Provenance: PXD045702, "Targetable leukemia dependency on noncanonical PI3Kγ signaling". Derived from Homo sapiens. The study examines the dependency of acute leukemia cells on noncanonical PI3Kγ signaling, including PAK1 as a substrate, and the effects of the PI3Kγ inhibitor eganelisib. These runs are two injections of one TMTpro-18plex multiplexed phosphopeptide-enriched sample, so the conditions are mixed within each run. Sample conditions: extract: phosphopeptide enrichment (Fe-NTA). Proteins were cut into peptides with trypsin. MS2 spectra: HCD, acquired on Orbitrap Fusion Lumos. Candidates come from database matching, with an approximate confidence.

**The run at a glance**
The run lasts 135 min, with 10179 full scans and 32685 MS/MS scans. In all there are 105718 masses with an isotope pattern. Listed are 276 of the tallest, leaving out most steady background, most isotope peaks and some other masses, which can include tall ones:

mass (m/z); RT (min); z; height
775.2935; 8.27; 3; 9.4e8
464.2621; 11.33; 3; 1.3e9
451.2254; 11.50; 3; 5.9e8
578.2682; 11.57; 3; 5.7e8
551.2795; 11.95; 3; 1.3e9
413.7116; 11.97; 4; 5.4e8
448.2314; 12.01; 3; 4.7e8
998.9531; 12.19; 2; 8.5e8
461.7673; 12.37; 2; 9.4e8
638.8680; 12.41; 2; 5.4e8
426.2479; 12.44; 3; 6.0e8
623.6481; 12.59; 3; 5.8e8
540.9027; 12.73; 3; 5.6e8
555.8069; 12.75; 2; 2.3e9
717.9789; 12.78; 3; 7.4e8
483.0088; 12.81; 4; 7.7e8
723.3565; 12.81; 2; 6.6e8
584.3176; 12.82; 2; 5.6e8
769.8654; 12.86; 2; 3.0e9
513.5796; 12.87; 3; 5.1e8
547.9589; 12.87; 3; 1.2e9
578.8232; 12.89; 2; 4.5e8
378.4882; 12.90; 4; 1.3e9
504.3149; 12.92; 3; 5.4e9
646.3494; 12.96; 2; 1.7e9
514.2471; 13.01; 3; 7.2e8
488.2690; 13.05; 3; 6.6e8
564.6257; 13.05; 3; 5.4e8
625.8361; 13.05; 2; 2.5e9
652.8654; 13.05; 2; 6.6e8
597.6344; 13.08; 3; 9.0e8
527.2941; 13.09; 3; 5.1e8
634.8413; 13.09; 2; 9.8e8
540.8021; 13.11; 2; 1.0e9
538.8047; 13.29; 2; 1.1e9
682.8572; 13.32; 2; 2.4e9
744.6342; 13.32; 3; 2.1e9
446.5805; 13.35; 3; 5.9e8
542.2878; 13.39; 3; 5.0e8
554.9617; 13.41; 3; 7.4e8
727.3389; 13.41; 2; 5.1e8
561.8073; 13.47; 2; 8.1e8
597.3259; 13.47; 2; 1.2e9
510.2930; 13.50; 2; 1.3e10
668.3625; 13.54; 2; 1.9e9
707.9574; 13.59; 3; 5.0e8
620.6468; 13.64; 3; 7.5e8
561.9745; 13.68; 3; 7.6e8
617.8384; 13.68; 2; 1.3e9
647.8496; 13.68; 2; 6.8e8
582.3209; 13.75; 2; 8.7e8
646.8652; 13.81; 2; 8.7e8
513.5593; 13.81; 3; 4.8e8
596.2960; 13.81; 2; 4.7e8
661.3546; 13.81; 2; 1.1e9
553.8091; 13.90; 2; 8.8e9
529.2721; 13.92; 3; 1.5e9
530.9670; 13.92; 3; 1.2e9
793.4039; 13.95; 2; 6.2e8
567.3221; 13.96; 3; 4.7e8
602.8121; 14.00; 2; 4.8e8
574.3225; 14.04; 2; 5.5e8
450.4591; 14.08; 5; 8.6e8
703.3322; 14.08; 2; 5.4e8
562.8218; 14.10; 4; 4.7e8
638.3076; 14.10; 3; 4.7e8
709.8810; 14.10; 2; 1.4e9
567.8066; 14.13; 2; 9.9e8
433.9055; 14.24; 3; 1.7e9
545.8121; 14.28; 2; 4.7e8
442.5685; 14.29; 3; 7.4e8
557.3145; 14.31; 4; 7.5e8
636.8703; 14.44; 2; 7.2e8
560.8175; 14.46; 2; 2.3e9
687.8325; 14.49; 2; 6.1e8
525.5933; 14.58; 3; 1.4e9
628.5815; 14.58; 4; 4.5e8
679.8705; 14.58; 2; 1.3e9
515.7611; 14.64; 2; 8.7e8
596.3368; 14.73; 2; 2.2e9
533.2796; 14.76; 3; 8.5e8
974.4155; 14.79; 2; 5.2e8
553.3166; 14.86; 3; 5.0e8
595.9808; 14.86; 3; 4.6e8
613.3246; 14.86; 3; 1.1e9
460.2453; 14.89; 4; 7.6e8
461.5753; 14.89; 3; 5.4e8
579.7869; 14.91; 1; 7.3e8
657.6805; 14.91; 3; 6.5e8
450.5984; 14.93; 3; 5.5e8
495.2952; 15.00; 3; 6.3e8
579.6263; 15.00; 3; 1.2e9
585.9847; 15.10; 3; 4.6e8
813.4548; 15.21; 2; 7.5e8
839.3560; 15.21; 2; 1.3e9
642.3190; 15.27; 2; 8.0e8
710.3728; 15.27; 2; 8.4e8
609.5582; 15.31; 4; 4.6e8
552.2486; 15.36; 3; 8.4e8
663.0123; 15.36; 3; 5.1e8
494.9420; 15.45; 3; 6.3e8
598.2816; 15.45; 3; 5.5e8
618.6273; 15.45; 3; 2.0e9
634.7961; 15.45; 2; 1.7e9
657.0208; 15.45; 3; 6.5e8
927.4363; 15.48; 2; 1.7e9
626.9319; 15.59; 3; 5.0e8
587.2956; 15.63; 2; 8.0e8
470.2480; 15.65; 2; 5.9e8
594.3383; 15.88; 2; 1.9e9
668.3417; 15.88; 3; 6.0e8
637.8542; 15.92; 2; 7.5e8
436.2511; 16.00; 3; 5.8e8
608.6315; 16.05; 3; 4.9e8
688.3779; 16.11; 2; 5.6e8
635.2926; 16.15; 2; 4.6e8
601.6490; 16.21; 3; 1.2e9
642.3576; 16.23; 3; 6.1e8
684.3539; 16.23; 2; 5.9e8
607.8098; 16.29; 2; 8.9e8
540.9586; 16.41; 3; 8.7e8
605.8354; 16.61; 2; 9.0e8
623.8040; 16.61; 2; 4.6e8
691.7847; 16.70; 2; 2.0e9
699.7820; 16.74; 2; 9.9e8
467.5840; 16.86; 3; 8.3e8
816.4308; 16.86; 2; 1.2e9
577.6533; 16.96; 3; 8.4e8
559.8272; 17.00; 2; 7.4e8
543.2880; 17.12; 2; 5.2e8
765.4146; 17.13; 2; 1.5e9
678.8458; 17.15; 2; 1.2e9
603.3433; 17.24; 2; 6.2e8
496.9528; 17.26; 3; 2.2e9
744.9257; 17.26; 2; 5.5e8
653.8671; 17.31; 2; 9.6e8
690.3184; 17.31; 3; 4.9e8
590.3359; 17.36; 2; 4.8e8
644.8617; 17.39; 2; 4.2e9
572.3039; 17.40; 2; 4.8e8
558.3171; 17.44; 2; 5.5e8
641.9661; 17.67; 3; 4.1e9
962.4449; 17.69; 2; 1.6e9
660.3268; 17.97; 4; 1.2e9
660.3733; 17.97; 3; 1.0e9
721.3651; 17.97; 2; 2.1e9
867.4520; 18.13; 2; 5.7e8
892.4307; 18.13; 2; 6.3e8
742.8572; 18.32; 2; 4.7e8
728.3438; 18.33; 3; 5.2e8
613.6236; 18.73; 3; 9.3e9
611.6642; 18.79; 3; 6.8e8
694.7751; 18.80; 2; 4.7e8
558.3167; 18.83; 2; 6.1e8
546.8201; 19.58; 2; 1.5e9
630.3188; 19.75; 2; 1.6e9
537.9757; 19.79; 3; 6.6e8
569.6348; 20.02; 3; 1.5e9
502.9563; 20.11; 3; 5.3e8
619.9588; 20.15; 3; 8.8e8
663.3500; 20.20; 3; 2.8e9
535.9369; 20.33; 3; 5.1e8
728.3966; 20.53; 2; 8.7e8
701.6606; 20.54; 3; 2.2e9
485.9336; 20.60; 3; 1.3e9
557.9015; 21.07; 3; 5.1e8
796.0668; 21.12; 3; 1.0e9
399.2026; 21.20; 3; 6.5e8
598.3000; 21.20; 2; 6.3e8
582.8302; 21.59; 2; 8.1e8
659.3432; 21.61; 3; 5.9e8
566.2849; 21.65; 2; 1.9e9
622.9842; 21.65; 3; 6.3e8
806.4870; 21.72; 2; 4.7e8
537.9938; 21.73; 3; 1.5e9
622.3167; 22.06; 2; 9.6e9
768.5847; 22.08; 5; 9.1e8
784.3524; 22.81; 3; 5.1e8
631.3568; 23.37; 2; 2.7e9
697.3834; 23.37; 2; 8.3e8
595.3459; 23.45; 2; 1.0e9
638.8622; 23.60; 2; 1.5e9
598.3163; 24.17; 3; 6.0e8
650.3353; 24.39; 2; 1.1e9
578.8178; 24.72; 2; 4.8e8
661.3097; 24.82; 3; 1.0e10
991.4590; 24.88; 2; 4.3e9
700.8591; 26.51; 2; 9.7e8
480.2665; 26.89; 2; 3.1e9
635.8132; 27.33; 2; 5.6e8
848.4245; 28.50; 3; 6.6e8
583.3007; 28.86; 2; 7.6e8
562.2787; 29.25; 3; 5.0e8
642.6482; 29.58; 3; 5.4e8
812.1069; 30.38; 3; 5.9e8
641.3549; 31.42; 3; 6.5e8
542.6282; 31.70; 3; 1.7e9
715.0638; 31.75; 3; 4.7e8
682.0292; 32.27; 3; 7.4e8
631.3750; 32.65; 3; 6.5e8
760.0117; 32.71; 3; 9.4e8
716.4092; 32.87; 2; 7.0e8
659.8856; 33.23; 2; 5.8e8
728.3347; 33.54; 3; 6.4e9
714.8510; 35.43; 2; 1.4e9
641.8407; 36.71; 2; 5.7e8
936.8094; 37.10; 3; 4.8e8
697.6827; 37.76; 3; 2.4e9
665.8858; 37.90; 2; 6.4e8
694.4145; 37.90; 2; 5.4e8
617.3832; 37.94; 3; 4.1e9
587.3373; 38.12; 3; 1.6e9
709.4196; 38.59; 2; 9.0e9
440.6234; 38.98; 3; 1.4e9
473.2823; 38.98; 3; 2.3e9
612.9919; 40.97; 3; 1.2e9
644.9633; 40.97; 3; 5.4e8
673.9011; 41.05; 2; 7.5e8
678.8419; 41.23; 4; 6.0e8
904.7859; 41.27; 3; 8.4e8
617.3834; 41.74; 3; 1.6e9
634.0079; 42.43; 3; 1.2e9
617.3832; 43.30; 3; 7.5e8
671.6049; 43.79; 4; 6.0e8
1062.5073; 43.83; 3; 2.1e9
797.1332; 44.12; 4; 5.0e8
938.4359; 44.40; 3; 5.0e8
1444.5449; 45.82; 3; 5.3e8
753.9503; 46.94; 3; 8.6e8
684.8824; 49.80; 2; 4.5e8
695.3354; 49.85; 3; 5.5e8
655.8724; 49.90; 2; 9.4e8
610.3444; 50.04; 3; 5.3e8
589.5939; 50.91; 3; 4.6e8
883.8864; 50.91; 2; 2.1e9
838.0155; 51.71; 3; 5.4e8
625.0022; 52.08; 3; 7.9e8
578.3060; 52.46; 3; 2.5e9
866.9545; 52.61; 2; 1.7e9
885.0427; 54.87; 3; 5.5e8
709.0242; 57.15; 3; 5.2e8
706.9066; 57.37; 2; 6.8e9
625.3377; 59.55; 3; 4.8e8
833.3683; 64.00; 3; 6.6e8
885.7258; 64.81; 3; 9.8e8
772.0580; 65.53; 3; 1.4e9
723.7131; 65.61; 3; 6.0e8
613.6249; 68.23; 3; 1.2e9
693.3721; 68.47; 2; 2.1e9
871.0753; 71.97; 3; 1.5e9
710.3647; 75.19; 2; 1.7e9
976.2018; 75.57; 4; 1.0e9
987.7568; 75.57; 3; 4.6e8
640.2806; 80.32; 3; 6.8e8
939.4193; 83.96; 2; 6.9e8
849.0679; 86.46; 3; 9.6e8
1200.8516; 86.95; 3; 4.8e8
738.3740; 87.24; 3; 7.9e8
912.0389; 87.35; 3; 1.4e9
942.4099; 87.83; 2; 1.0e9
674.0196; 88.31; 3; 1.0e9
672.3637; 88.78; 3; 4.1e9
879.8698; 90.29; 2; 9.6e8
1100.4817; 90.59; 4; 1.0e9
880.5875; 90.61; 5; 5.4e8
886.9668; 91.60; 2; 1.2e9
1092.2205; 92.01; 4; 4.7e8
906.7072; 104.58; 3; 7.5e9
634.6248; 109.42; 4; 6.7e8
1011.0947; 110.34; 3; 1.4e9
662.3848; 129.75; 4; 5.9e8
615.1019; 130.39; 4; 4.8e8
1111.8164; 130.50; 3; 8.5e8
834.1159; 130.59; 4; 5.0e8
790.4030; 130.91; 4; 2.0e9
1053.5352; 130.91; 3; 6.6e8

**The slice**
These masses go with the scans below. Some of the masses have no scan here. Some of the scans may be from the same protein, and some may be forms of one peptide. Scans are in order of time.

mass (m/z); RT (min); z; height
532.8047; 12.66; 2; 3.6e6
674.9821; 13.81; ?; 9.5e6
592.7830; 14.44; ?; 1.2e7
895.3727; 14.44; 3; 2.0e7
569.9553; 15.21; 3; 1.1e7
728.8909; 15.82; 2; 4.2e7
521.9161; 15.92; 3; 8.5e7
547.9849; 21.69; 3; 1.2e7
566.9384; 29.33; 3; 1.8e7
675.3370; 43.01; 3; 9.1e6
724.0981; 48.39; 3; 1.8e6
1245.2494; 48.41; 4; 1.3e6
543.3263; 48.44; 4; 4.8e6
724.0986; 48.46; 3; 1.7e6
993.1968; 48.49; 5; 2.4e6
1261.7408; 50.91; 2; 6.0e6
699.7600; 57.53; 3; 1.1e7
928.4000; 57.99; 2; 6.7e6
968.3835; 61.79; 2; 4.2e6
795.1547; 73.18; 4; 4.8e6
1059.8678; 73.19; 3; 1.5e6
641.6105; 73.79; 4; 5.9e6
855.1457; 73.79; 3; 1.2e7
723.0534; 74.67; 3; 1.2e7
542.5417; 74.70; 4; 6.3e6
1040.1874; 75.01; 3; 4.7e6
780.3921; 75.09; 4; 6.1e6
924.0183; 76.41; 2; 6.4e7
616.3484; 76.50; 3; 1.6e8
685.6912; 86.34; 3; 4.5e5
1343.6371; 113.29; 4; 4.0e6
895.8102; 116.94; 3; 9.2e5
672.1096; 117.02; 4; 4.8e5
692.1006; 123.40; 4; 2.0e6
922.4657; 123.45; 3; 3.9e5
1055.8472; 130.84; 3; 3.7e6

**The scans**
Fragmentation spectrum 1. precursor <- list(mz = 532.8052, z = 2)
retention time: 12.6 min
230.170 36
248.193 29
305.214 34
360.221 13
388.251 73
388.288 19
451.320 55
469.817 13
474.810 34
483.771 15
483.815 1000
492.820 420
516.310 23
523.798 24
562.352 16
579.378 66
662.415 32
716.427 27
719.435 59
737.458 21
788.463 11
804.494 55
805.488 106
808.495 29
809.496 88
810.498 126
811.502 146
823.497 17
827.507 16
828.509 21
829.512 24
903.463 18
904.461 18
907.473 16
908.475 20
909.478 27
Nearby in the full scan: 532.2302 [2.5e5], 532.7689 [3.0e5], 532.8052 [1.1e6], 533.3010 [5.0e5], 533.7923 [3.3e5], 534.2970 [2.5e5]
Proposed peptides:
1) [TMTpro]-TIEANGR (confidence 30%)
Labelled peaks:
305.214 intact tag
523.798 precursor-H2O++
719.435 b4

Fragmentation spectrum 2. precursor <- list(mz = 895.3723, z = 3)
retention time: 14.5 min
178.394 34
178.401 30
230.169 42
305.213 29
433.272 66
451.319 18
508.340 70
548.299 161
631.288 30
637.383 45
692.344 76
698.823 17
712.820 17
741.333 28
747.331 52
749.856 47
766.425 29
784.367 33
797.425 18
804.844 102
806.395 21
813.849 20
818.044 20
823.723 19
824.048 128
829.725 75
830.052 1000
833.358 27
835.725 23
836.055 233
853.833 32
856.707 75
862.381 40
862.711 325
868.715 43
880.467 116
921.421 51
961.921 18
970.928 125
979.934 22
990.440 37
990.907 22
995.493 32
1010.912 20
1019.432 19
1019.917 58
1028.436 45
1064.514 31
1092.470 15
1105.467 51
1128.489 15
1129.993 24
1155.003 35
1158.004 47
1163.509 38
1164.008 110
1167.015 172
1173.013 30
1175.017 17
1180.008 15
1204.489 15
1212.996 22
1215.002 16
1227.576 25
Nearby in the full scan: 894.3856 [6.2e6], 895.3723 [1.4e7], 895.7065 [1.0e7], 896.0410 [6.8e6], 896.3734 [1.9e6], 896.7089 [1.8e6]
Proposed peptides:
1) [TMTpro]-QN[Deamidated]GS[Phospho]NDSDRYS[Phospho]DNEEGK[TMTpro] (confidence 90%)
Labelled peaks:
305.213 intact tag
433.272 b1
451.319 y1
508.340 y2
548.299 b2
631.288 b9-H3PO4++
637.383 y3
692.344 y9-H3PO4++
712.820 b10-H3PO4++
741.333 y9++
749.856 y10-H3PO4++
766.425 y4
833.358 y11-H2O++
853.833 b12-H3PO4++
862.711 precursor-H3PO4+++
880.467 y5
990.440 b7-H3PO4
995.493 y6
1019.917 y15-H3PO4++
1064.514 y7-H3PO4
1105.467 b8-H3PO4
1227.576 y8-H3PO4

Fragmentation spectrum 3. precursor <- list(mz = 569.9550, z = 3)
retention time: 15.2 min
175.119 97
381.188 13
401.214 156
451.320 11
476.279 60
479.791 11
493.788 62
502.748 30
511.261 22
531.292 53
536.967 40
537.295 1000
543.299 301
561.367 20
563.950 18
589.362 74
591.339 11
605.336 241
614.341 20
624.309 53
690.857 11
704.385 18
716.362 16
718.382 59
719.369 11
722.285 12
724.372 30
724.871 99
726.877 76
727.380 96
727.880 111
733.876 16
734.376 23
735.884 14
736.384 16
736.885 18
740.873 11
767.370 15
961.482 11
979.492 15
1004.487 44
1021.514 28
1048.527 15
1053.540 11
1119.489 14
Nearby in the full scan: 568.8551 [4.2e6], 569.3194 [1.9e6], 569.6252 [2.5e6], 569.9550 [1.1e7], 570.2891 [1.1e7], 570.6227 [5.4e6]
Proposed peptides:
1) [TMTpro]-NGLPGSRPGS[Phospho]PER (confidence 90%)
Labelled peaks:
175.119 y1
401.214 y3
476.279 b2
493.788 b7++
511.261 y10-H3PO4++
537.295 precursor-H3PO4+++
561.367 a3
563.950 precursor-H2O+++
589.362 b3
605.336 b10-H3PO4++
624.309 y6-H3PO4
718.382 b12-H3PO4++
722.285 y6
767.370 b12++
1021.514 y10-H3PO4
1119.489 y10

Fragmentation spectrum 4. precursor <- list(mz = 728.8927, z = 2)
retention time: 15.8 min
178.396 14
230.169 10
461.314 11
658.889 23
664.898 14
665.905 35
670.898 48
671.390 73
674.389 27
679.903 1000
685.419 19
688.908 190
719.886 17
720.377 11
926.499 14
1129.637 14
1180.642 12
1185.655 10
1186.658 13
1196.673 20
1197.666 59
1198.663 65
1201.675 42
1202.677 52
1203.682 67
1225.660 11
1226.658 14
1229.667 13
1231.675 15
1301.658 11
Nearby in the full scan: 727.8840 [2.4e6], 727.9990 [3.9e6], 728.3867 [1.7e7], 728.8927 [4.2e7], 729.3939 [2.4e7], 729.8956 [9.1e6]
Proposed peptides:
1) [TMTpro]-RS[Phospho]GSFSK[TMTpro] (confidence 45%)
2) [TMTpro]-RSGS[Phospho]FSK[TMTpro] (confidence 40%)
The doubt is over which residue is modified.
Labelled peaks (first sequence):
461.314 b1
674.389 b4-H3PO4
679.903 precursor-H3PO4++
685.419 y3
719.886 precursor-H2O++
720.377 precursor-NH3++

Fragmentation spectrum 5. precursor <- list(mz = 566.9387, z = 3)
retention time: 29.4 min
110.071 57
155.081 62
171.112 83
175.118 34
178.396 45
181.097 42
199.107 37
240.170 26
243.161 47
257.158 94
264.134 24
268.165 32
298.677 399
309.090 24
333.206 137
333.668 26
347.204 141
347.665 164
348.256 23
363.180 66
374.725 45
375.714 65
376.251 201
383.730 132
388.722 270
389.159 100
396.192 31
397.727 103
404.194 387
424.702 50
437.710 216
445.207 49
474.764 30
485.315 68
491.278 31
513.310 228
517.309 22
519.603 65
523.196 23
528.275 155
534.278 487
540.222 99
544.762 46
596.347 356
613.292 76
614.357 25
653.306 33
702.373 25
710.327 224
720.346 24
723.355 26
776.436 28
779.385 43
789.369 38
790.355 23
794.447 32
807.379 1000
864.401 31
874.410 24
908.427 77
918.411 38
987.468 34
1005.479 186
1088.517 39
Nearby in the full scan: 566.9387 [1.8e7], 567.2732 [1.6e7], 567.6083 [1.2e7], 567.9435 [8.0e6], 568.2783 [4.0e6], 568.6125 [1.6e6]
Proposed peptides: none found

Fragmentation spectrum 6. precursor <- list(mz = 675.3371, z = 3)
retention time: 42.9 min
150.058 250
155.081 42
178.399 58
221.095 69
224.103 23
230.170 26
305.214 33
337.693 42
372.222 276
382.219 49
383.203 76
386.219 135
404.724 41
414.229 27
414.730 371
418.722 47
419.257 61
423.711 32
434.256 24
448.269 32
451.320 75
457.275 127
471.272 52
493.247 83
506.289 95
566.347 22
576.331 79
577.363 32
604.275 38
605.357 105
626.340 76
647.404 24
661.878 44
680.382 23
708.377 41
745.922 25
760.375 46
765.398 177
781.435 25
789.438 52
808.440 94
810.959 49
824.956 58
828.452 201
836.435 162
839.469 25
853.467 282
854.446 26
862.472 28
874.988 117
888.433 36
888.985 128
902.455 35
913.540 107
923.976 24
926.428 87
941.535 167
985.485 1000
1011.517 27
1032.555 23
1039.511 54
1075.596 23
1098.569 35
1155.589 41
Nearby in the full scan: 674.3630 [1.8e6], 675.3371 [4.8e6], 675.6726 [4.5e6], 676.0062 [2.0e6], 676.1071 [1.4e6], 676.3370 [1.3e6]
Proposed peptides: none found

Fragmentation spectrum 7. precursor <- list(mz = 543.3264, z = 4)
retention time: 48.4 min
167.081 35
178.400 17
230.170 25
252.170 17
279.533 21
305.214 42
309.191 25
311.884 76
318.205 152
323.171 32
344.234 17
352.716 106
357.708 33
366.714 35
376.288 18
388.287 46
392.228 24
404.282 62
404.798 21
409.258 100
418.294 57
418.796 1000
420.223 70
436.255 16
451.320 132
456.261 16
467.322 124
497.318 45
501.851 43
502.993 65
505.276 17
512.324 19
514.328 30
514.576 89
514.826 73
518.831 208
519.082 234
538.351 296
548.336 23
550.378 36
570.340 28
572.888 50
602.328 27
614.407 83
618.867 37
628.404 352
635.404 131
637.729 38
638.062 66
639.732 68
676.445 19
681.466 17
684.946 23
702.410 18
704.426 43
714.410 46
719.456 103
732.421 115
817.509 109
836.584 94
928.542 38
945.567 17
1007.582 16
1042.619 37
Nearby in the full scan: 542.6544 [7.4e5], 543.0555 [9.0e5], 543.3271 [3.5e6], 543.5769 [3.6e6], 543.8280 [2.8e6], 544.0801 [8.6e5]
Proposed peptides:
1) [TMTpro]-VK[TMTpro]PPPQIS[Phospho]PSK[TMTpro] (confidence 99%)
Labelled peaks:
305.214 intact tag
318.205 y3++
323.171 int. PPQ
352.716 y4-H3PO4++
376.288 a1
404.282 b1
409.258 y5-H3PO4++
418.796 b2++
420.223 int. PPPQ
436.255 int. PPQI
451.320 y1
467.322 b3++
518.831 precursor-H3PO4++++
519.082 precursor-H3PO4++++ iso1
538.351 y2
570.340 y8-H3PO4++
618.867 y9-H3PO4++
628.404 b6++
635.404 y3
684.946 b7++
704.426 y4-H3PO4
719.456 b8-H3PO4++
817.509 y5-H3PO4
836.584 b2
945.567 y6-H3PO4
1042.619 y7-H3PO4

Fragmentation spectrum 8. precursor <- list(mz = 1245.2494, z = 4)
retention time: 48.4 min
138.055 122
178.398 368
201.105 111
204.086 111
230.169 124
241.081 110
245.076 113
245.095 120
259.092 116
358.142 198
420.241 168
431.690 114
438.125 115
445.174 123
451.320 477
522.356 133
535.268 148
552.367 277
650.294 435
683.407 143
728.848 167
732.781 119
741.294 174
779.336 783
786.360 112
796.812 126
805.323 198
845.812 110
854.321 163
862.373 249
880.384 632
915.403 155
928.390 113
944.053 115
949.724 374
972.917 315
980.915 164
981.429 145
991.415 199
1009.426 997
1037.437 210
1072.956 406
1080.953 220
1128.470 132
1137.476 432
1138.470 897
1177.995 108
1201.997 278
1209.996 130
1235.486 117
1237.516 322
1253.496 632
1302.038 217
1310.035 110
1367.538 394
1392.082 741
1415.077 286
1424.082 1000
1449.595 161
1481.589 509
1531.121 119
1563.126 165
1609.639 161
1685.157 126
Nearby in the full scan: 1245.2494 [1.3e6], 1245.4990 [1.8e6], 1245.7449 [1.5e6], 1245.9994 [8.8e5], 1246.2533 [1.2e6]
Proposed peptides:
1) [TMTpro]-DDDETEEDNNQDEYDPM[Oxidation]EAEEAEDEEDDRDEEEMTK[TMTpro] (confidence 99%)
Labelled peaks:
241.081 int. EE-H2O
245.076 int. DE
245.095 int. PM[Oxidation]
259.092 int. EE
420.241 b1
445.174 int. PM[Oxidation]EA
451.320 y1
535.268 b2
552.367 y2
650.294 b3
683.407 y3
728.848 y9++
779.336 b4
786.360 y10++
862.373 b5-H2O
880.384 b5
915.403 y12++
949.724 y21+++
972.917 y13++
981.429 a6
991.415 b6-H2O
1009.426 b6
1037.437 y14++
1072.956 y15++
1128.470 y16-H2O++
1137.476 y16++
1138.470 b7
1201.997 y17++
1235.486 b8-H2O
1237.516 y18++
1253.496 b8
1302.038 y19++
1367.538 b9
1392.082 y21-CH4SO++
1415.077 y21-H2O++
1424.082 y21++
1481.589 b10
1531.121 y23-CH4SO++
1563.126 y23++
1609.639 b11
1685.157 y25++

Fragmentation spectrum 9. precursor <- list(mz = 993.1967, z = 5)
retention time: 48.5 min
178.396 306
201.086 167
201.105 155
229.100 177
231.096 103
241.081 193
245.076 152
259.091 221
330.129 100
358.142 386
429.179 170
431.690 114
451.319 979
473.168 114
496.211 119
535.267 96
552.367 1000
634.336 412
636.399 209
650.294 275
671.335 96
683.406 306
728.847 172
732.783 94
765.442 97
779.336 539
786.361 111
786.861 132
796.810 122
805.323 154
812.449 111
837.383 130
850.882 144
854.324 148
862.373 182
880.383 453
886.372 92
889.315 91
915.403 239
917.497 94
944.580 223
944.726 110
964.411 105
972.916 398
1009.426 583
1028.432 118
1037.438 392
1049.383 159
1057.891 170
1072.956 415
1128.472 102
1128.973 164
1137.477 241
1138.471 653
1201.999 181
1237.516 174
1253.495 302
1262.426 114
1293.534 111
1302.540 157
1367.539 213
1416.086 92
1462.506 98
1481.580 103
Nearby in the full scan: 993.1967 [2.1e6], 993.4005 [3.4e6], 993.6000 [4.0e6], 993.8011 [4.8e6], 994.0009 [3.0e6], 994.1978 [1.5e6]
Against scan 8, this peptide measures about 16.02 Da lighter. The peaks in common include that scan's y10++, y12++, y13++, y14++, y15++, y16++, y17++ and y18++. Shifted by that mass, divided by the ion's charge: scan 8's y21++ to 1416.086.
Proposed peptides:
1) [TMTpro]-DDDETEEDNNQDEYDPMEAEEAEDEEDDRDEEEMTK[TMTpro] (confidence 99%)
Labelled peaks:
201.086 int. EA
201.105 int. PM-CO
229.100 int. PM
231.096 int. ET
241.081 int. EE-H2O
245.076 int. DE
259.091 int. EE
330.129 int. EAE
358.142 int. PME
429.179 int. PMEA
451.319 y1
473.168 int. DPME
535.267 b2
552.367 y2
650.294 b3
671.335 y8++
683.406 y3
728.847 y9++
779.336 b4
786.361 y10++
786.861 y10++ iso1
812.449 y4
850.882 y11++
862.373 b5-H2O
880.383 b5
915.403 y12++
964.411 y13-NH3++
972.916 y13++
1009.426 b6
1028.432 y14-H2O++
1037.438 y14++
1072.956 y15++
1128.472 y16-H2O++
1128.973 y16-NH3++
1137.477 y16++
1138.471 b7
1201.999 y17++
1237.516 y18++
1253.495 b8
1293.534 y19-NH3++
1367.539 b9
1416.086 y21++
1481.580 b10

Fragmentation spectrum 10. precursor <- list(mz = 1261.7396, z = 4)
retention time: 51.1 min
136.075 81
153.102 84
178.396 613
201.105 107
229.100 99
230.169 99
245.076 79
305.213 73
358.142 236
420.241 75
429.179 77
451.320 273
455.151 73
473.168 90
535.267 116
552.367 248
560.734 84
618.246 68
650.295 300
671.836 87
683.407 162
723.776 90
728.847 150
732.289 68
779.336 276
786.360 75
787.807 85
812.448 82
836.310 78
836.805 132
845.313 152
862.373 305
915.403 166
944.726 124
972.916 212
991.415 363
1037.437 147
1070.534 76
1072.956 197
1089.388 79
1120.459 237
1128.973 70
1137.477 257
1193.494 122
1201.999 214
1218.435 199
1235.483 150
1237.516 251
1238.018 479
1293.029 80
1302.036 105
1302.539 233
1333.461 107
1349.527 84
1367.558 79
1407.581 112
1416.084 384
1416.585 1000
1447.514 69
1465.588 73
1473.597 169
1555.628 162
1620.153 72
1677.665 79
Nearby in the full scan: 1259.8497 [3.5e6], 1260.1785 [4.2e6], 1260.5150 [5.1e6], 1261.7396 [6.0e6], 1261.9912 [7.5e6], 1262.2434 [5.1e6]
Proposed peptides:
1) [TMTpro]-DDDET[Phospho]EEDNNQDEYDPMEAEEAEDEEDDRDEEEMTK[TMTpro] via the M+2 peak (confidence 98%)
Labelled peaks:
136.075 imm Y
201.105 int. PM-CO
229.100 int. PM
245.076 int. DE
305.213 intact tag
358.142 int. PME
420.241 b1
429.179 int. PMEA
451.320 y1
473.168 int. DPME
535.267 b2
552.367 y2
650.295 b3
683.407 y3
728.847 y9++
779.336 b4
786.360 y10++
812.448 y4
862.373 b5-H3PO4
915.403 y12++
972.916 y13++
991.415 b6-H3PO4
1037.437 y14++
1070.534 y6
1072.956 y15++
1089.388 b6
1120.459 b7-H3PO4
1128.973 y16-NH3++
1137.477 y16++
1193.494 y17-NH3++
1201.999 y17++
1218.435 b7
1235.483 b8-H3PO4
1237.516 y18++
1238.018 y18++ iso1
1293.029 y19-H2O++
1302.036 y19++
1302.539 y19++ iso1
1333.461 b8
1349.527 b9-H3PO4
1367.558 y20++
1407.581 y21-NH3++
1416.084 y21++
1416.585 y21++ iso1
1447.514 b9
1473.597 y22++

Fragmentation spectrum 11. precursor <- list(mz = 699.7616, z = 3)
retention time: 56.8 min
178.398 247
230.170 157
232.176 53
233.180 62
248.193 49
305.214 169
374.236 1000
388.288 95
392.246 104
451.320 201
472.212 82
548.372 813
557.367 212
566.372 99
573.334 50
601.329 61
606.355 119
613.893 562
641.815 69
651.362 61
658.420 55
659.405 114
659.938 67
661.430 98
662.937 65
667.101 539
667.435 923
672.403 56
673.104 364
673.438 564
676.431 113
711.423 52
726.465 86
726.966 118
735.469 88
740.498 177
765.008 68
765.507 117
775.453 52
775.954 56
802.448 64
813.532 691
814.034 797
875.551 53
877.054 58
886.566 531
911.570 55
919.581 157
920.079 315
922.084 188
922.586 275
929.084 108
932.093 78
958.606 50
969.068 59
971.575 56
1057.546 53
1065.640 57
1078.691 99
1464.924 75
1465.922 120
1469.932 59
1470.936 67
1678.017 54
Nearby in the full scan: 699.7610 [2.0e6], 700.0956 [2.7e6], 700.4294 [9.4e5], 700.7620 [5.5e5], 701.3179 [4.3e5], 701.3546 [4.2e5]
Proposed peptides:
1) [TMTpro]-S[Phospho]PPLK[TMTpro]PIQPK[TMTpro] (confidence 99%)
Labelled peaks:
305.214 intact tag
451.320 y1
472.212 b1
548.372 y2
557.367 b5-H3PO4++
606.355 b5++
658.420 y3-H2O
659.405 y3-NH3
659.938 y6++
667.101 precursor-H3PO4+++
667.435 precursor-H3PO4+++ iso1
676.431 y3
711.423 b7++
726.465 b8-H3PO4++
726.966 b8-H3PO4++ iso1
740.498 int. PPLK[TMTpro]
765.008 y8++
765.507 y8++ iso1
775.453 b8++
775.954 b8++ iso1
813.532 y9++
814.034 y9++ iso1
886.566 y5

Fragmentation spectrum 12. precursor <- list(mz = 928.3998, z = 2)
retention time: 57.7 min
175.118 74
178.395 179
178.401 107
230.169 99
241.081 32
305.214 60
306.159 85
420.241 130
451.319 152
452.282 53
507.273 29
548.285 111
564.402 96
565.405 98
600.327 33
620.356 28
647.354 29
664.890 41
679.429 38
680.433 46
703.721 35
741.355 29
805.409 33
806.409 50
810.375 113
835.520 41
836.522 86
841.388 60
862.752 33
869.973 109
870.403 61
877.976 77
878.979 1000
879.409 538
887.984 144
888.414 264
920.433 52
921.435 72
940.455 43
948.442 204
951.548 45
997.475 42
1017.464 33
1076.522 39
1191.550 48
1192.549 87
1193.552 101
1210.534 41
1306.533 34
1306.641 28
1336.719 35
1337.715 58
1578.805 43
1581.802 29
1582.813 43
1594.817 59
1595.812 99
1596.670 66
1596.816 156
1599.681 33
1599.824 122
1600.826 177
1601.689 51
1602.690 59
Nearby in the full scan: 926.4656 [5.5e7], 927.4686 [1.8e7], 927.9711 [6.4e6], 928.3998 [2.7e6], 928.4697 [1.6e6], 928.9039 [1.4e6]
Proposed peptides:
1) [TMTpro]-FC[Carbamidomethyl]ES[Phospho]PTSDLEMR (confidence 99%)
Labelled peaks:
175.118 y1
305.214 intact tag
306.159 y2
452.282 b1
548.285 y4
741.355 b3
810.375 b4-H3PO4
879.409 precursor-H3PO4++
948.442 y8
1017.464 y9-H3PO4
1210.534 b8-H3PO4
1306.533 y11-H3PO4

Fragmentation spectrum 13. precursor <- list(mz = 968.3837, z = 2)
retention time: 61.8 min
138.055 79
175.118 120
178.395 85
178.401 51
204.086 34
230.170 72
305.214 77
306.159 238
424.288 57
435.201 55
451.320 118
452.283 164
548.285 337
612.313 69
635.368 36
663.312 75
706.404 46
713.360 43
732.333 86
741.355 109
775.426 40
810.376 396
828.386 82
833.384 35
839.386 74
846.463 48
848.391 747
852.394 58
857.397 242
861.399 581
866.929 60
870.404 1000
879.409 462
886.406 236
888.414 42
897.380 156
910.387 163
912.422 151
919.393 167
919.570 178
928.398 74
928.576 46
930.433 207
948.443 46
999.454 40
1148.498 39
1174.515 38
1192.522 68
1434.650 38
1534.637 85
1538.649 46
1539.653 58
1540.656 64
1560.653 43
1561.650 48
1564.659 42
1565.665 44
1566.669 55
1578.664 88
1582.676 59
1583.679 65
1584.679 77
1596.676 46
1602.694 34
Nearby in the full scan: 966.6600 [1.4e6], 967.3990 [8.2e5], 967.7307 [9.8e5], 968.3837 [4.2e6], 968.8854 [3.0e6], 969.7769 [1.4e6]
Against scan 12, this peptide measures about 79.97 Da heavier. Recurring here: scan 12's b1, b3, y1, y2 and y4.
Proposed peptides:
1) [TMTpro]-FC[Carbamidomethyl]ES[Phospho]PTS[Phospho]DLEMR (confidence 90%)
2) [TMTpro]-FC[Carbamidomethyl]ES[Phospho]PT[Phospho]SDLEMR (confidence 5%)
The doubt is over which residue is modified.
Labelled peaks (first sequence):
175.118 y1
305.214 intact tag
306.159 y2
424.288 a1
435.201 y3
452.283 b1
548.285 y4
612.313 b2
663.312 y5
713.360 a3
732.333 y6-H3PO4
741.355 b3
810.376 b4-H3PO4
833.384 y7-H3PO4
919.393 precursor-H3PO4++
930.433 y8-H3PO4

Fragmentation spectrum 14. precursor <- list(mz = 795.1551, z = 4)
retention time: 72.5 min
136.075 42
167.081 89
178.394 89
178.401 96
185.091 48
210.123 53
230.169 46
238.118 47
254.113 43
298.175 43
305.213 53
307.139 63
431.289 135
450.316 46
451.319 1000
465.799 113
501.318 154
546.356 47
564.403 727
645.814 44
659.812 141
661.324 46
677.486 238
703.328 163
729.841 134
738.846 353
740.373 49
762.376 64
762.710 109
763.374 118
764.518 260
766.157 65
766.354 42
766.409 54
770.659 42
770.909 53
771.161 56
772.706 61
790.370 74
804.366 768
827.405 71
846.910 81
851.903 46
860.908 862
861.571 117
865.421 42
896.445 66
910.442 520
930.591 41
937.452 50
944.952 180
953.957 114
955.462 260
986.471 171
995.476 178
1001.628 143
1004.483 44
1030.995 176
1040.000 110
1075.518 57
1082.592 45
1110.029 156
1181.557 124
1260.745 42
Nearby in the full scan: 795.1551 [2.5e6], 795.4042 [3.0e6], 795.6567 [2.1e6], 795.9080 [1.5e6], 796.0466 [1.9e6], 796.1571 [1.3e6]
Proposed peptides:
1) [TMTpro]-SSSSSSQPEHSAMLVSTAAS[Phospho]PSLIK[TMTpro] (confidence 99%)
Labelled peaks:
167.081 int. PS-H2O
185.091 int. PS
298.175 int. PSL
305.213 intact tag
431.289 y5++
451.319 y1
465.799 y6-H3PO4++
501.318 y7-H3PO4++
564.403 y2
659.812 b10++
677.486 y3
703.328 b11++
729.841 b12-H2O++
738.846 b12++
740.373 b5
764.518 y4
770.659 precursor-H3PO4++++
770.909 precursor-H3PO4++++ iso1
771.161 precursor-H3PO4++++ iso2
804.366 b13++
827.405 b6
851.903 b14-H2O++
860.908 b14++
861.571 y5
910.442 b15++
930.591 y6-H3PO4
937.452 b7-H2O
944.952 b16-H2O++
953.957 b16++
955.462 b7
995.476 b17-H2O++
1001.628 y7-H3PO4
1004.483 b17++
1030.995 b18-H2O++
1040.000 b18++
1075.518 b19++
1110.029 b20-H3PO4++
1181.557 b9
1260.745 y10-H3PO4

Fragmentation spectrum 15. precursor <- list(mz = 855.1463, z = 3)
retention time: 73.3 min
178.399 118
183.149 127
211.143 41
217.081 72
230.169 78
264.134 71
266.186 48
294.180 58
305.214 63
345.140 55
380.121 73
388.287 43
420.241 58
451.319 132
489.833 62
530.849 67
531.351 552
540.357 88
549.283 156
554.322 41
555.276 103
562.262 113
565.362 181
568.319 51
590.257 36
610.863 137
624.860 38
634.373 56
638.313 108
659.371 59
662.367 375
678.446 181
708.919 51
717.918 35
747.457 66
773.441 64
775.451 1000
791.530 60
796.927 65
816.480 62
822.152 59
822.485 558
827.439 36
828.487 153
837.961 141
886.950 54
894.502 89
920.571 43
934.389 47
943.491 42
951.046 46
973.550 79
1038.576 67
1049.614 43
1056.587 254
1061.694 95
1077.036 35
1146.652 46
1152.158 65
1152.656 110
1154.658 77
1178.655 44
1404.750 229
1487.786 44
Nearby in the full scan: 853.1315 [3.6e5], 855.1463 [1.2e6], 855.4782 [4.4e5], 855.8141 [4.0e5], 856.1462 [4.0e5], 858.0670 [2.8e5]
Proposed peptides:
1) [TMTpro]-GAK[TMTpro]LT[Phospho]PEEEEILNK[TMTpro] (confidence 99%)
Labelled peaks:
305.214 intact tag
451.319 y1
489.833 b4++
531.351 b5-H3PO4++
565.362 y2
678.446 y3
708.919 b8-H3PO4++
773.441 b9-H3PO4++
791.530 y4
822.485 precursor-H3PO4+++
837.961 b10-H3PO4++
886.950 b10++
894.502 b11-H3PO4++
920.571 y5
943.491 b11++
951.046 b12-H3PO4++
1049.614 y6
1061.694 b5-H3PO4
1178.655 y7
1404.750 y9
1487.786 y10-H3PO4

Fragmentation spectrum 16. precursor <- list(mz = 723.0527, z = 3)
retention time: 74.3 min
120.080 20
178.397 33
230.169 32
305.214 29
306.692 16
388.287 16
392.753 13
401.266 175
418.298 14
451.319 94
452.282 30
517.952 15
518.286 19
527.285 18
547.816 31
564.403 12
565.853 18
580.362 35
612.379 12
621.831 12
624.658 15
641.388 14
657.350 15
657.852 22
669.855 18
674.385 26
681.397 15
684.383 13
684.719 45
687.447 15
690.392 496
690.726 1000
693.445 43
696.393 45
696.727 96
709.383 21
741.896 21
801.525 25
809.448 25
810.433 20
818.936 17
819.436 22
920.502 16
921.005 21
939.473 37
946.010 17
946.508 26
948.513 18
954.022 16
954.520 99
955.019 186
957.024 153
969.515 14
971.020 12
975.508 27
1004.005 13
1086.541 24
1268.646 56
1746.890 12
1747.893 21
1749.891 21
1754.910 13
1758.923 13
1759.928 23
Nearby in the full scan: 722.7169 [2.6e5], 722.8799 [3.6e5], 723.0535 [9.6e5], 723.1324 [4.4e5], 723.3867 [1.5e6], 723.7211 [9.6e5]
Proposed peptides:
1) [TMTpro]-FQETEFLS[Phospho]PPRK[TMTpro] (confidence 99%)
Labelled peaks:
120.080 imm F
305.214 intact tag
392.753 y4-NH3++
401.266 y4++
451.319 y1
452.282 b1
565.853 y7-H3PO4++
687.447 y3-NH3
690.392 precursor-H3PO4+++
690.726 precursor-H3PO4+++ iso1
709.383 b3
801.525 y4
809.448 y11-H3PO4++
810.433 b4
939.473 b5
1086.541 b6
1268.646 b8-H3PO4

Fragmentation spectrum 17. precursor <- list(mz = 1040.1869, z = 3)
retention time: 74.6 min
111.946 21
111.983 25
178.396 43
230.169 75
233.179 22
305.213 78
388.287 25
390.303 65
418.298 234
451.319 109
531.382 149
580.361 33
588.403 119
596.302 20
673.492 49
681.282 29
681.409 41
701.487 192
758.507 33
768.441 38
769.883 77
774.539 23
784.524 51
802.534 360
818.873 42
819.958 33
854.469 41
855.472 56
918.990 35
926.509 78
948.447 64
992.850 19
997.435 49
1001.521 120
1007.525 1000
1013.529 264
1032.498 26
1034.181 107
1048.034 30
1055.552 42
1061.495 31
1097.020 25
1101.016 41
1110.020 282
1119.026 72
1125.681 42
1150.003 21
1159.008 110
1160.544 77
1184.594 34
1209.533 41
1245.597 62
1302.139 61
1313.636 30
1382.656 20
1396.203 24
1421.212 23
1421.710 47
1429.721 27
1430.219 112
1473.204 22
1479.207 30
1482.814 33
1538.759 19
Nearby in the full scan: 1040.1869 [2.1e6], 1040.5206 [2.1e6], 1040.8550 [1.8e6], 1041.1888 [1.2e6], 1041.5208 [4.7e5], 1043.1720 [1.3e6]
Proposed peptides:
1) [TMTpro]-LLGLTPPEGGAGDRS[Phospho]EEEASSTEK[TMTpro] (confidence 99%)
Labelled peaks:
305.213 intact tag
390.303 a1
418.298 b1
451.319 y1
531.382 b2
580.361 y2
588.403 b3
673.492 a4
681.409 y3
701.487 b4
768.441 y4
769.883 y11-H3PO4++
774.539 a5
784.524 b5-H2O
802.534 b5
818.873 y11++
819.958 b14++
854.469 b15-H3PO4++
855.472 y5
918.990 b16-H3PO4++
926.509 y6
948.447 y16-H3PO4++
997.435 y16++
1007.525 precursor-H3PO4+++
1032.498 b17++
1034.181 precursor-H2O+++
1048.034 b18-H3PO4++
1055.552 y7
1061.495 y18-H3PO4++
1097.020 b18++
1110.020 y19-H3PO4++
1125.681 b8
1150.003 y19-H2O++
1159.008 y19++
1160.544 y20-H3PO4++
1184.594 y8
1209.533 y20++
1245.597 y22-H3PO4++
1302.139 y23-H3PO4++
1313.636 y9
1382.656 y10-H3PO4
1482.814 b13
1538.759 y11-H3PO4

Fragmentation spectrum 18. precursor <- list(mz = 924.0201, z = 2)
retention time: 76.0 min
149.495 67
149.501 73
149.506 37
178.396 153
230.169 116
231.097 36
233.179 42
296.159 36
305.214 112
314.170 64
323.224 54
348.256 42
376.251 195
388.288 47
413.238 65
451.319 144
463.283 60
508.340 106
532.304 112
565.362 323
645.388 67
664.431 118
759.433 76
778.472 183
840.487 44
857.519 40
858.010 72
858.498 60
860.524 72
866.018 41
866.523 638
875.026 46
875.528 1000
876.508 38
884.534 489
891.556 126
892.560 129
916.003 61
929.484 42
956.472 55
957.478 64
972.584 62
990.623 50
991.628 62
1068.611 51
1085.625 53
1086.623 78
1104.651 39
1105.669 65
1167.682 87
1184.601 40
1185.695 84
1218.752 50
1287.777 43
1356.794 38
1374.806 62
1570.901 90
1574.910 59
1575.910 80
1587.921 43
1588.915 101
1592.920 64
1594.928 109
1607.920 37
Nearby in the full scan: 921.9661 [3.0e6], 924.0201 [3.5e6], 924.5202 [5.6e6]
Proposed peptides:
1) [TMTpro]-ASS[Phospho]LNVLNVGGK[TMTpro] (confidence 98%)
Labelled peaks:
305.214 intact tag
348.256 a1
376.251 b1
451.319 y1
463.283 b2
508.340 y2
532.304 b3-H3PO4
565.362 y3
645.388 b4-H3PO4
664.431 y4
759.433 b5-H3PO4
778.472 y5
858.498 b6-H3PO4
875.026 precursor-H3PO4++
891.556 y6
892.560 y6 iso1
956.472 b6
957.478 b6 iso1
990.623 y7
1085.625 b8-H3PO4

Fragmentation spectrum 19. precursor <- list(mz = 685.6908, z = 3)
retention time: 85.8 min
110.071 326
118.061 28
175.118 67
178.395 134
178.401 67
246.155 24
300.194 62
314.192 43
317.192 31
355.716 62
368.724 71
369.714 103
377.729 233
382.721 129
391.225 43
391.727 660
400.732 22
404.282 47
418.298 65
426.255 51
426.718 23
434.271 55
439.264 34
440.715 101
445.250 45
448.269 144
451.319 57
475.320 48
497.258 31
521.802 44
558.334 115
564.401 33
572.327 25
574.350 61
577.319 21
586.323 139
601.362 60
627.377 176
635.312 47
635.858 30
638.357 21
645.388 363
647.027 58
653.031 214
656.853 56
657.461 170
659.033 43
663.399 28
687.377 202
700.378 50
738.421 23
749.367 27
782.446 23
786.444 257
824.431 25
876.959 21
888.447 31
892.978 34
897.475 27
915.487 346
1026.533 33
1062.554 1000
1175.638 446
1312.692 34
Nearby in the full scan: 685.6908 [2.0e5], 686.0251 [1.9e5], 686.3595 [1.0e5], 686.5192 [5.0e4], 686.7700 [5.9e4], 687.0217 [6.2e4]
Proposed peptides:
1) [TMTpro]-VTS[Phospho]AHLFEVELQAAR (confidence 60%)
2) [TMTpro]-VT[Phospho]SAHLFEVELQAAR (confidence 35%)
The doubt is over which residue is modified.
Labelled peaks (first sequence):
110.071 imm H
175.118 y1
246.155 y2
317.192 y3
391.727 b5-H3PO4++
404.282 b1
440.715 b5++
445.250 y4
448.269 b6-H3PO4++
497.258 b6++
521.802 b7-H3PO4++
558.334 y5
574.350 b3-H3PO4
586.323 b8-H3PO4++
635.312 b8++
635.858 b9-H3PO4++
645.388 b4-H3PO4
653.031 precursor-H3PO4+++
656.853 y11++
687.377 y6
700.378 b10-H3PO4++
749.367 b10++
782.446 b5-H3PO4
786.444 y7
897.475 y8-H2O
915.487 y8
1062.554 y9
1175.638 y10
1312.692 y11

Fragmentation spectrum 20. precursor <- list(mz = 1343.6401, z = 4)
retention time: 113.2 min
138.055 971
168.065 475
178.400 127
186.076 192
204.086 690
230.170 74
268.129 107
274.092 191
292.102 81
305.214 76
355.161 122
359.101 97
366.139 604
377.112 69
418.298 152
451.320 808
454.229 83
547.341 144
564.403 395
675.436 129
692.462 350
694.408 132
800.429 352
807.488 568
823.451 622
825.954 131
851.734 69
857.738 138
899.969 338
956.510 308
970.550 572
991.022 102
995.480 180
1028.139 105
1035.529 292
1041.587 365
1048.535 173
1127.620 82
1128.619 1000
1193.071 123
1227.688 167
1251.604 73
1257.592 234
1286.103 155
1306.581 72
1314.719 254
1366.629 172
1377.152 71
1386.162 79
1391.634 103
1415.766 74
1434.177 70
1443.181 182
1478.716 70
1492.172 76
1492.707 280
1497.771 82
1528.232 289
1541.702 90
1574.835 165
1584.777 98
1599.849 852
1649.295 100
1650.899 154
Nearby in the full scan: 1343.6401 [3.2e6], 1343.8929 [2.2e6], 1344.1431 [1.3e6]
Proposed peptides:
1) [TMTpro]-LEFEPDSEDK[TMTpro]IS[Phospho]DC[Carbamidomethyl]EEGLSNVALEC[Carbamidomethyl]SEPSTSVSAYDQLK[TMTpro] via the M+1 peak (confidence 99%)
Labelled peaks:
305.214 intact tag
359.101 int. EC[Carbamidomethyl]S-H2O
377.112 int. EC[Carbamidomethyl]S
418.298 b1
451.320 y1
547.341 b2
564.403 y2
675.436 y3-NH3
692.462 y3
694.408 b3
800.429 y12++
807.488 y4
823.451 b4
899.969 b10++
956.510 b11++
970.550 y5
991.022 b12-H3PO4++
1035.529 b6
1041.587 y6
1048.535 b13-H3PO4++
1128.619 y7
1193.071 b15-H3PO4++
1227.688 y8
1251.604 b8
1257.592 b16-H3PO4++
1286.103 b17-H3PO4++
1306.581 b16++
1314.719 y9
1366.629 b9
1386.162 b19-H3PO4++
1391.634 b18++
1415.766 y10
1443.181 b20-H3PO4++
1492.172 b20++
1492.707 b21-H3PO4++
1528.232 b22-H3PO4++
1541.702 b21++
1584.777 b23-H3PO4++
1599.849 y12
1649.295 b24-H3PO4++

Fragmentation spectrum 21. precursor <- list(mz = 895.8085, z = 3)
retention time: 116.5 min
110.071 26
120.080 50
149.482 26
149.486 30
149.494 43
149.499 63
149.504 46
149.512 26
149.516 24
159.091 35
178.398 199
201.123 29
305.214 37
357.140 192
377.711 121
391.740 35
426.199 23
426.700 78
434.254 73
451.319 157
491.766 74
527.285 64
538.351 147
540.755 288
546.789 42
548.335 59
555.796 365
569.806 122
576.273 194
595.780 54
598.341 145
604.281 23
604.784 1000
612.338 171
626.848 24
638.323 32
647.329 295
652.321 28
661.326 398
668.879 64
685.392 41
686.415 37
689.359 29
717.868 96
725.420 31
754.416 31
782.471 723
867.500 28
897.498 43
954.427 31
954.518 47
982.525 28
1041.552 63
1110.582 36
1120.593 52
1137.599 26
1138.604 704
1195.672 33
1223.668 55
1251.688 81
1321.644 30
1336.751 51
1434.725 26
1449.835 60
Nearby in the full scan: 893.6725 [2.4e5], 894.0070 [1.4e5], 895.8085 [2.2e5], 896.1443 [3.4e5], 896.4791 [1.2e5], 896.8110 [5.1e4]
Proposed peptides:
1) [TMTpro]-GSVHS[Phospho]LDAGLLLPSGDPFSK[TMTpro] (confidence 99%)
Labelled peaks:
110.071 imm H
120.080 imm F
305.214 intact tag
357.140 int. PSGD
377.711 b5-H3PO4++
391.740 y4++
426.700 b5++
434.254 b6-H3PO4++
451.319 y1
491.766 b7-H3PO4++
527.285 b8-H3PO4++
538.351 y2
540.755 b7++
548.335 b3
555.796 b9-H3PO4++
569.806 y8++
576.273 b8++
595.780 b9-H2O++
604.784 b9++
612.338 b10-H3PO4++
652.321 b10-H2O++
661.326 b10++
668.879 b11-H3PO4++
685.392 b4
717.868 b11++
725.420 b12-H3PO4++
754.416 b5-H3PO4
782.471 y4
867.500 b6-H3PO4
897.498 y5
954.518 y6
982.525 b7-H3PO4
1041.552 y7
1110.582 b9-H3PO4
1120.593 y8-H2O
1138.604 y8
1223.668 b10-H3PO4
1251.688 y9
1321.644 b10
1336.751 b11-H3PO4
1434.725 b11
1449.835 b12-H3PO4

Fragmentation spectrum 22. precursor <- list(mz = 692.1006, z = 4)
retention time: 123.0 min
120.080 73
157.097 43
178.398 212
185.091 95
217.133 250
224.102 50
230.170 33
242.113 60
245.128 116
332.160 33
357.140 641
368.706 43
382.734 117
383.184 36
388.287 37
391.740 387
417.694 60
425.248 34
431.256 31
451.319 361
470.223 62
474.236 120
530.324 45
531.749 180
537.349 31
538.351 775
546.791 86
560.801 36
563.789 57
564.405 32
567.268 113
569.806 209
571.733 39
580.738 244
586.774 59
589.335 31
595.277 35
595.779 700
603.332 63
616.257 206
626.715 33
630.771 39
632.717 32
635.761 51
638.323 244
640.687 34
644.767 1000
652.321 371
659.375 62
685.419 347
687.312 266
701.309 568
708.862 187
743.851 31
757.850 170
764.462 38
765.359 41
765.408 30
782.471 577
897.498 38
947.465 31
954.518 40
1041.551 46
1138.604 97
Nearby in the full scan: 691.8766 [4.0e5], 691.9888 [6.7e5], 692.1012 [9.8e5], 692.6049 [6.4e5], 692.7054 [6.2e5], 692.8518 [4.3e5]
Relative to scan 21, this peptide measures about 79.97 Da heavier. The peaks in common include that scan's y2, y4, y4++, y5, y6, y7, y8 and y8++. Shifted by that mass, divided by the ion's charge: that scan's b4 to 765.359, b7++ to 580.738, b8++ to 616.257, b9++ to 644.767, b10++ to 701.309.
Proposed peptides:
1) [TMTpro]-GS[Phospho]VHS[Phospho]LDAGLLLPSGDPFSK[TMTpro] (confidence 99%)
Labelled peaks:
120.080 imm F
157.097 int. PS-CO
185.091 int. PS
217.133 int. PF-CO
224.102 int. PSG-H2O
242.113 int. PSG
245.128 int. PF
332.160 int. PFS
357.140 int. PSGD
382.734 y4-H2O++
383.184 b4++
391.740 y4++
417.694 b5-H3PO4++
431.256 b2-H3PO4
451.319 y1
474.236 b6-H3PO4++
530.324 b3-H3PO4
531.749 b7-H3PO4++
538.351 y2
560.801 y8-H2O++
567.268 b8-H3PO4++
569.806 y8++
571.733 b7-H2O++
580.738 b7++
595.779 b9-H3PO4++
616.257 b8++
635.761 b9-H2O++
644.767 b9++
652.321 b10-H3PO4++
685.419 y3
701.309 b10++
708.862 b11-H3PO4++
757.850 b11++
764.462 y4-H2O
765.359 b4
765.408 b12-H3PO4++
782.471 y4
897.498 y5
947.465 b6-H3PO4
954.518 y6
1041.551 y7
1138.604 y8

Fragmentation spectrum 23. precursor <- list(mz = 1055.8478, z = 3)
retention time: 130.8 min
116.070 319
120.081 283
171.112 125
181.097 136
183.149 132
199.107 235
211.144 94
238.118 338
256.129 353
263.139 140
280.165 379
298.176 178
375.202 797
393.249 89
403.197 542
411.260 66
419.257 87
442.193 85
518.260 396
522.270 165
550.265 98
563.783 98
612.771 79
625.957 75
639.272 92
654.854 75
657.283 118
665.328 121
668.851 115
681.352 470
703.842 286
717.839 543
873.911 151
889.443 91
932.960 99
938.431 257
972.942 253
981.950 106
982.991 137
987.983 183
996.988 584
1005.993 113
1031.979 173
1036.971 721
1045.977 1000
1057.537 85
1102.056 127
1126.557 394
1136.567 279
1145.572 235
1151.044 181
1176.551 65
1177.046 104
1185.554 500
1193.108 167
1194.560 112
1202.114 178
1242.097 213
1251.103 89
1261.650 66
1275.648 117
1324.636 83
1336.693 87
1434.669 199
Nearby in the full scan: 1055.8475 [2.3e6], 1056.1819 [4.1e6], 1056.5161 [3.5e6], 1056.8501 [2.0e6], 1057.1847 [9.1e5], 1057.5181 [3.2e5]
Proposed peptides:
1) [TMTpro]-NFDGYRS[Phospho]PLPTNESQPLSLFPTGFP (confidence 99%)
Labelled peaks:
116.070 y1
120.081 imm F
171.112 int. PT-CO
181.097 int. PT-H2O
183.149 int. PL-CO
199.107 int. PT
211.144 int. PL
238.118 int. PTG-H2O
256.129 int. PTG
263.139 y2
280.165 int. PLS-H2O
298.176 int. PLS
403.197 y4-H2O
411.260 int. PLSL
419.257 b1
442.193 int. PTNE
518.260 y5
563.783 b7-H3PO4++
612.771 b7++
657.283 int. PTNESQ
665.328 y6
668.851 b9-H3PO4++
681.352 b3
717.839 b9++
873.911 b12++
889.443 b13-H3PO4++
932.960 b14-H3PO4++
938.431 b13++
972.942 b14-H2O++
981.950 b14++
996.988 b15-H3PO4++
1036.971 b15-H2O++
1045.977 b15++
1057.537 b6
1102.056 b17-H3PO4++
1126.557 b7-H3PO4
1145.572 b18-H3PO4++
1151.044 b17++
1185.554 b18-H2O++
1194.560 b18++
1202.114 b19-H3PO4++
1242.097 b19-H2O++
1251.103 b19++
1275.648 b20-H3PO4++
1324.636 b20++
1336.693 b9-H3PO4
1434.669 b9

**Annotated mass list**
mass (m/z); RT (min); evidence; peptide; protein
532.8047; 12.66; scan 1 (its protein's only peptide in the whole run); [TMTpro]-TIEANGR (only a guess); CRMP1, if the peptide is right (rests on one peptide)
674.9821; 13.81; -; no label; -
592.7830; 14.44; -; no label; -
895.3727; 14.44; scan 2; [TMTpro]-QN[Deamidated]GS[Phospho]NDSDRYS[Phospho]DNEEGK[TMTpro]; TMPO
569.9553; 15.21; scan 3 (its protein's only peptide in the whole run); [TMTpro]-NGLPGSRPGS[Phospho]PER; KAT5 (rests on one peptide)
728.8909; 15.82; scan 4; [TMTpro]-RS[Phospho]GSFSK[TMTpro] (site uncertain); KLC1 (or a close relative)
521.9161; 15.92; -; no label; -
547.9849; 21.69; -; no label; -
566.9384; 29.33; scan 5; no label; -
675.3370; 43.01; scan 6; no label; -
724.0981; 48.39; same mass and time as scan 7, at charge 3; [TMTpro]-VK[TMTpro]PPPQIS[Phospho]PSK[TMTpro]; BCAS3
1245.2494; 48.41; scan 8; [TMTpro]-DDDETEEDNNQDEYDPM[Oxidation]EAEEAEDEEDDRDEEEMTK[TMTpro]; CCAR1
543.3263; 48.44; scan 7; [TMTpro]-VK[TMTpro]PPPQIS[Phospho]PSK[TMTpro]; BCAS3
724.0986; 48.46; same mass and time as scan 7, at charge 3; [TMTpro]-VK[TMTpro]PPPQIS[Phospho]PSK[TMTpro]; BCAS3
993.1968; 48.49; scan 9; [TMTpro]-DDDETEEDNNQDEYDPMEAEEAEDEEDDRDEEEMTK[TMTpro]; CCAR1
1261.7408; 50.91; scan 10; [TMTpro]-DDDET[Phospho]EEDNNQDEYDPMEAEEAEDEEDDRDEEEMTK[TMTpro] via the M+2 peak; CCAR1
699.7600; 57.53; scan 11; [TMTpro]-S[Phospho]PPLK[TMTpro]PIQPK[TMTpro]; ZNF608
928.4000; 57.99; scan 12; [TMTpro]-FC[Carbamidomethyl]ES[Phospho]PTSDLEMR; ZNF608
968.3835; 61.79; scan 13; [TMTpro]-FC[Carbamidomethyl]ES[Phospho]PTS[Phospho]DLEMR (site uncertain); ZNF608
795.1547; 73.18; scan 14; [TMTpro]-SSSSSSQPEHSAMLVSTAAS[Phospho]PSLIK[TMTpro]; TMPO
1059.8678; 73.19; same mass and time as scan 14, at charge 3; [TMTpro]-SSSSSSQPEHSAMLVSTAAS[Phospho]PSLIK[TMTpro]; TMPO
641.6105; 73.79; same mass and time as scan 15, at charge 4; [TMTpro]-GAK[TMTpro]LT[Phospho]PEEEEILNK[TMTpro]; RPS8
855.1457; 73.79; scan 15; [TMTpro]-GAK[TMTpro]LT[Phospho]PEEEEILNK[TMTpro]; RPS8
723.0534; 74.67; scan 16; [TMTpro]-FQETEFLS[Phospho]PPRK[TMTpro]; TMPO
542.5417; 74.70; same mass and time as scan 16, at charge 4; [TMTpro]-FQETEFLS[Phospho]PPRK[TMTpro]; TMPO
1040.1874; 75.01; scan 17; [TMTpro]-LLGLTPPEGGAGDRS[Phospho]EEEASSTEK[TMTpro]; NOL12
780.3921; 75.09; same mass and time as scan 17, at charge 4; [TMTpro]-LLGLTPPEGGAGDRS[Phospho]EEEASSTEK[TMTpro]; NOL12
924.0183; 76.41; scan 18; [TMTpro]-ASS[Phospho]LNVLNVGGK[TMTpro]; KLC1 (or a close relative)
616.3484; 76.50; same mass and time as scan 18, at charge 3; [TMTpro]-ASS[Phospho]LNVLNVGGK[TMTpro]; KLC1 (or a close relative)
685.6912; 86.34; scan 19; [TMTpro]-VTS[Phospho]AHLFEVELQAAR (site uncertain); STK11IP
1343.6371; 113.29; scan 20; [TMTpro]-LEFEPDSEDK[TMTpro]IS[Phospho]DC[Carbamidomethyl]EEGLSNVALEC[Carbamidomethyl]SEPSTSVSAYDQLK[TMTpro] via the M+1 peak; ZNF608
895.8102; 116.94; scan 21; [TMTpro]-GSVHS[Phospho]LDAGLLLPSGDPFSK[TMTpro]; RABEP1
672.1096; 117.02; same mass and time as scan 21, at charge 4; [TMTpro]-GSVHS[Phospho]LDAGLLLPSGDPFSK[TMTpro]; RABEP1
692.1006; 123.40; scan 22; [TMTpro]-GS[Phospho]VHS[Phospho]LDAGLLLPSGDPFSK[TMTpro]; RABEP1
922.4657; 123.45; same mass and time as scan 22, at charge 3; [TMTpro]-GS[Phospho]VHS[Phospho]LDAGLLLPSGDPFSK[TMTpro]; RABEP1
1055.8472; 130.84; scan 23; [TMTpro]-NFDGYRS[Phospho]PLPTNESQPLSLFPTGFP; BCAS3

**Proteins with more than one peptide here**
- Scans 2, 14 and 16: 3 peptides of Lamina-associated polypeptide 2, isoform alpha (TMPO, P42166). These scans cover residues 174-190, 291-315 and 417-428 of its 694 residues.
- Scans 4 and 18: 2 peptides of Isoform J of Kinesin light chain 1 (KLC1, Q07866-4). These scans cover residues 558-564 and 598-609 of its 637 residues. Each could also come from a close relative.
- Scans 7 and 23: 2 peptides of BCAS3 microtubule associated cell migration factor (BCAS3, Q9H6U6). These scans cover residues 563-573 and 904-928 of its 928 residues.
- Scans 11, 12, 13 and 20: 3 peptides of Zinc finger protein 608 (ZNF608, Q9ULD9). These scans cover residues 418-429, 585-623 and 782-791 of its 1512 residues.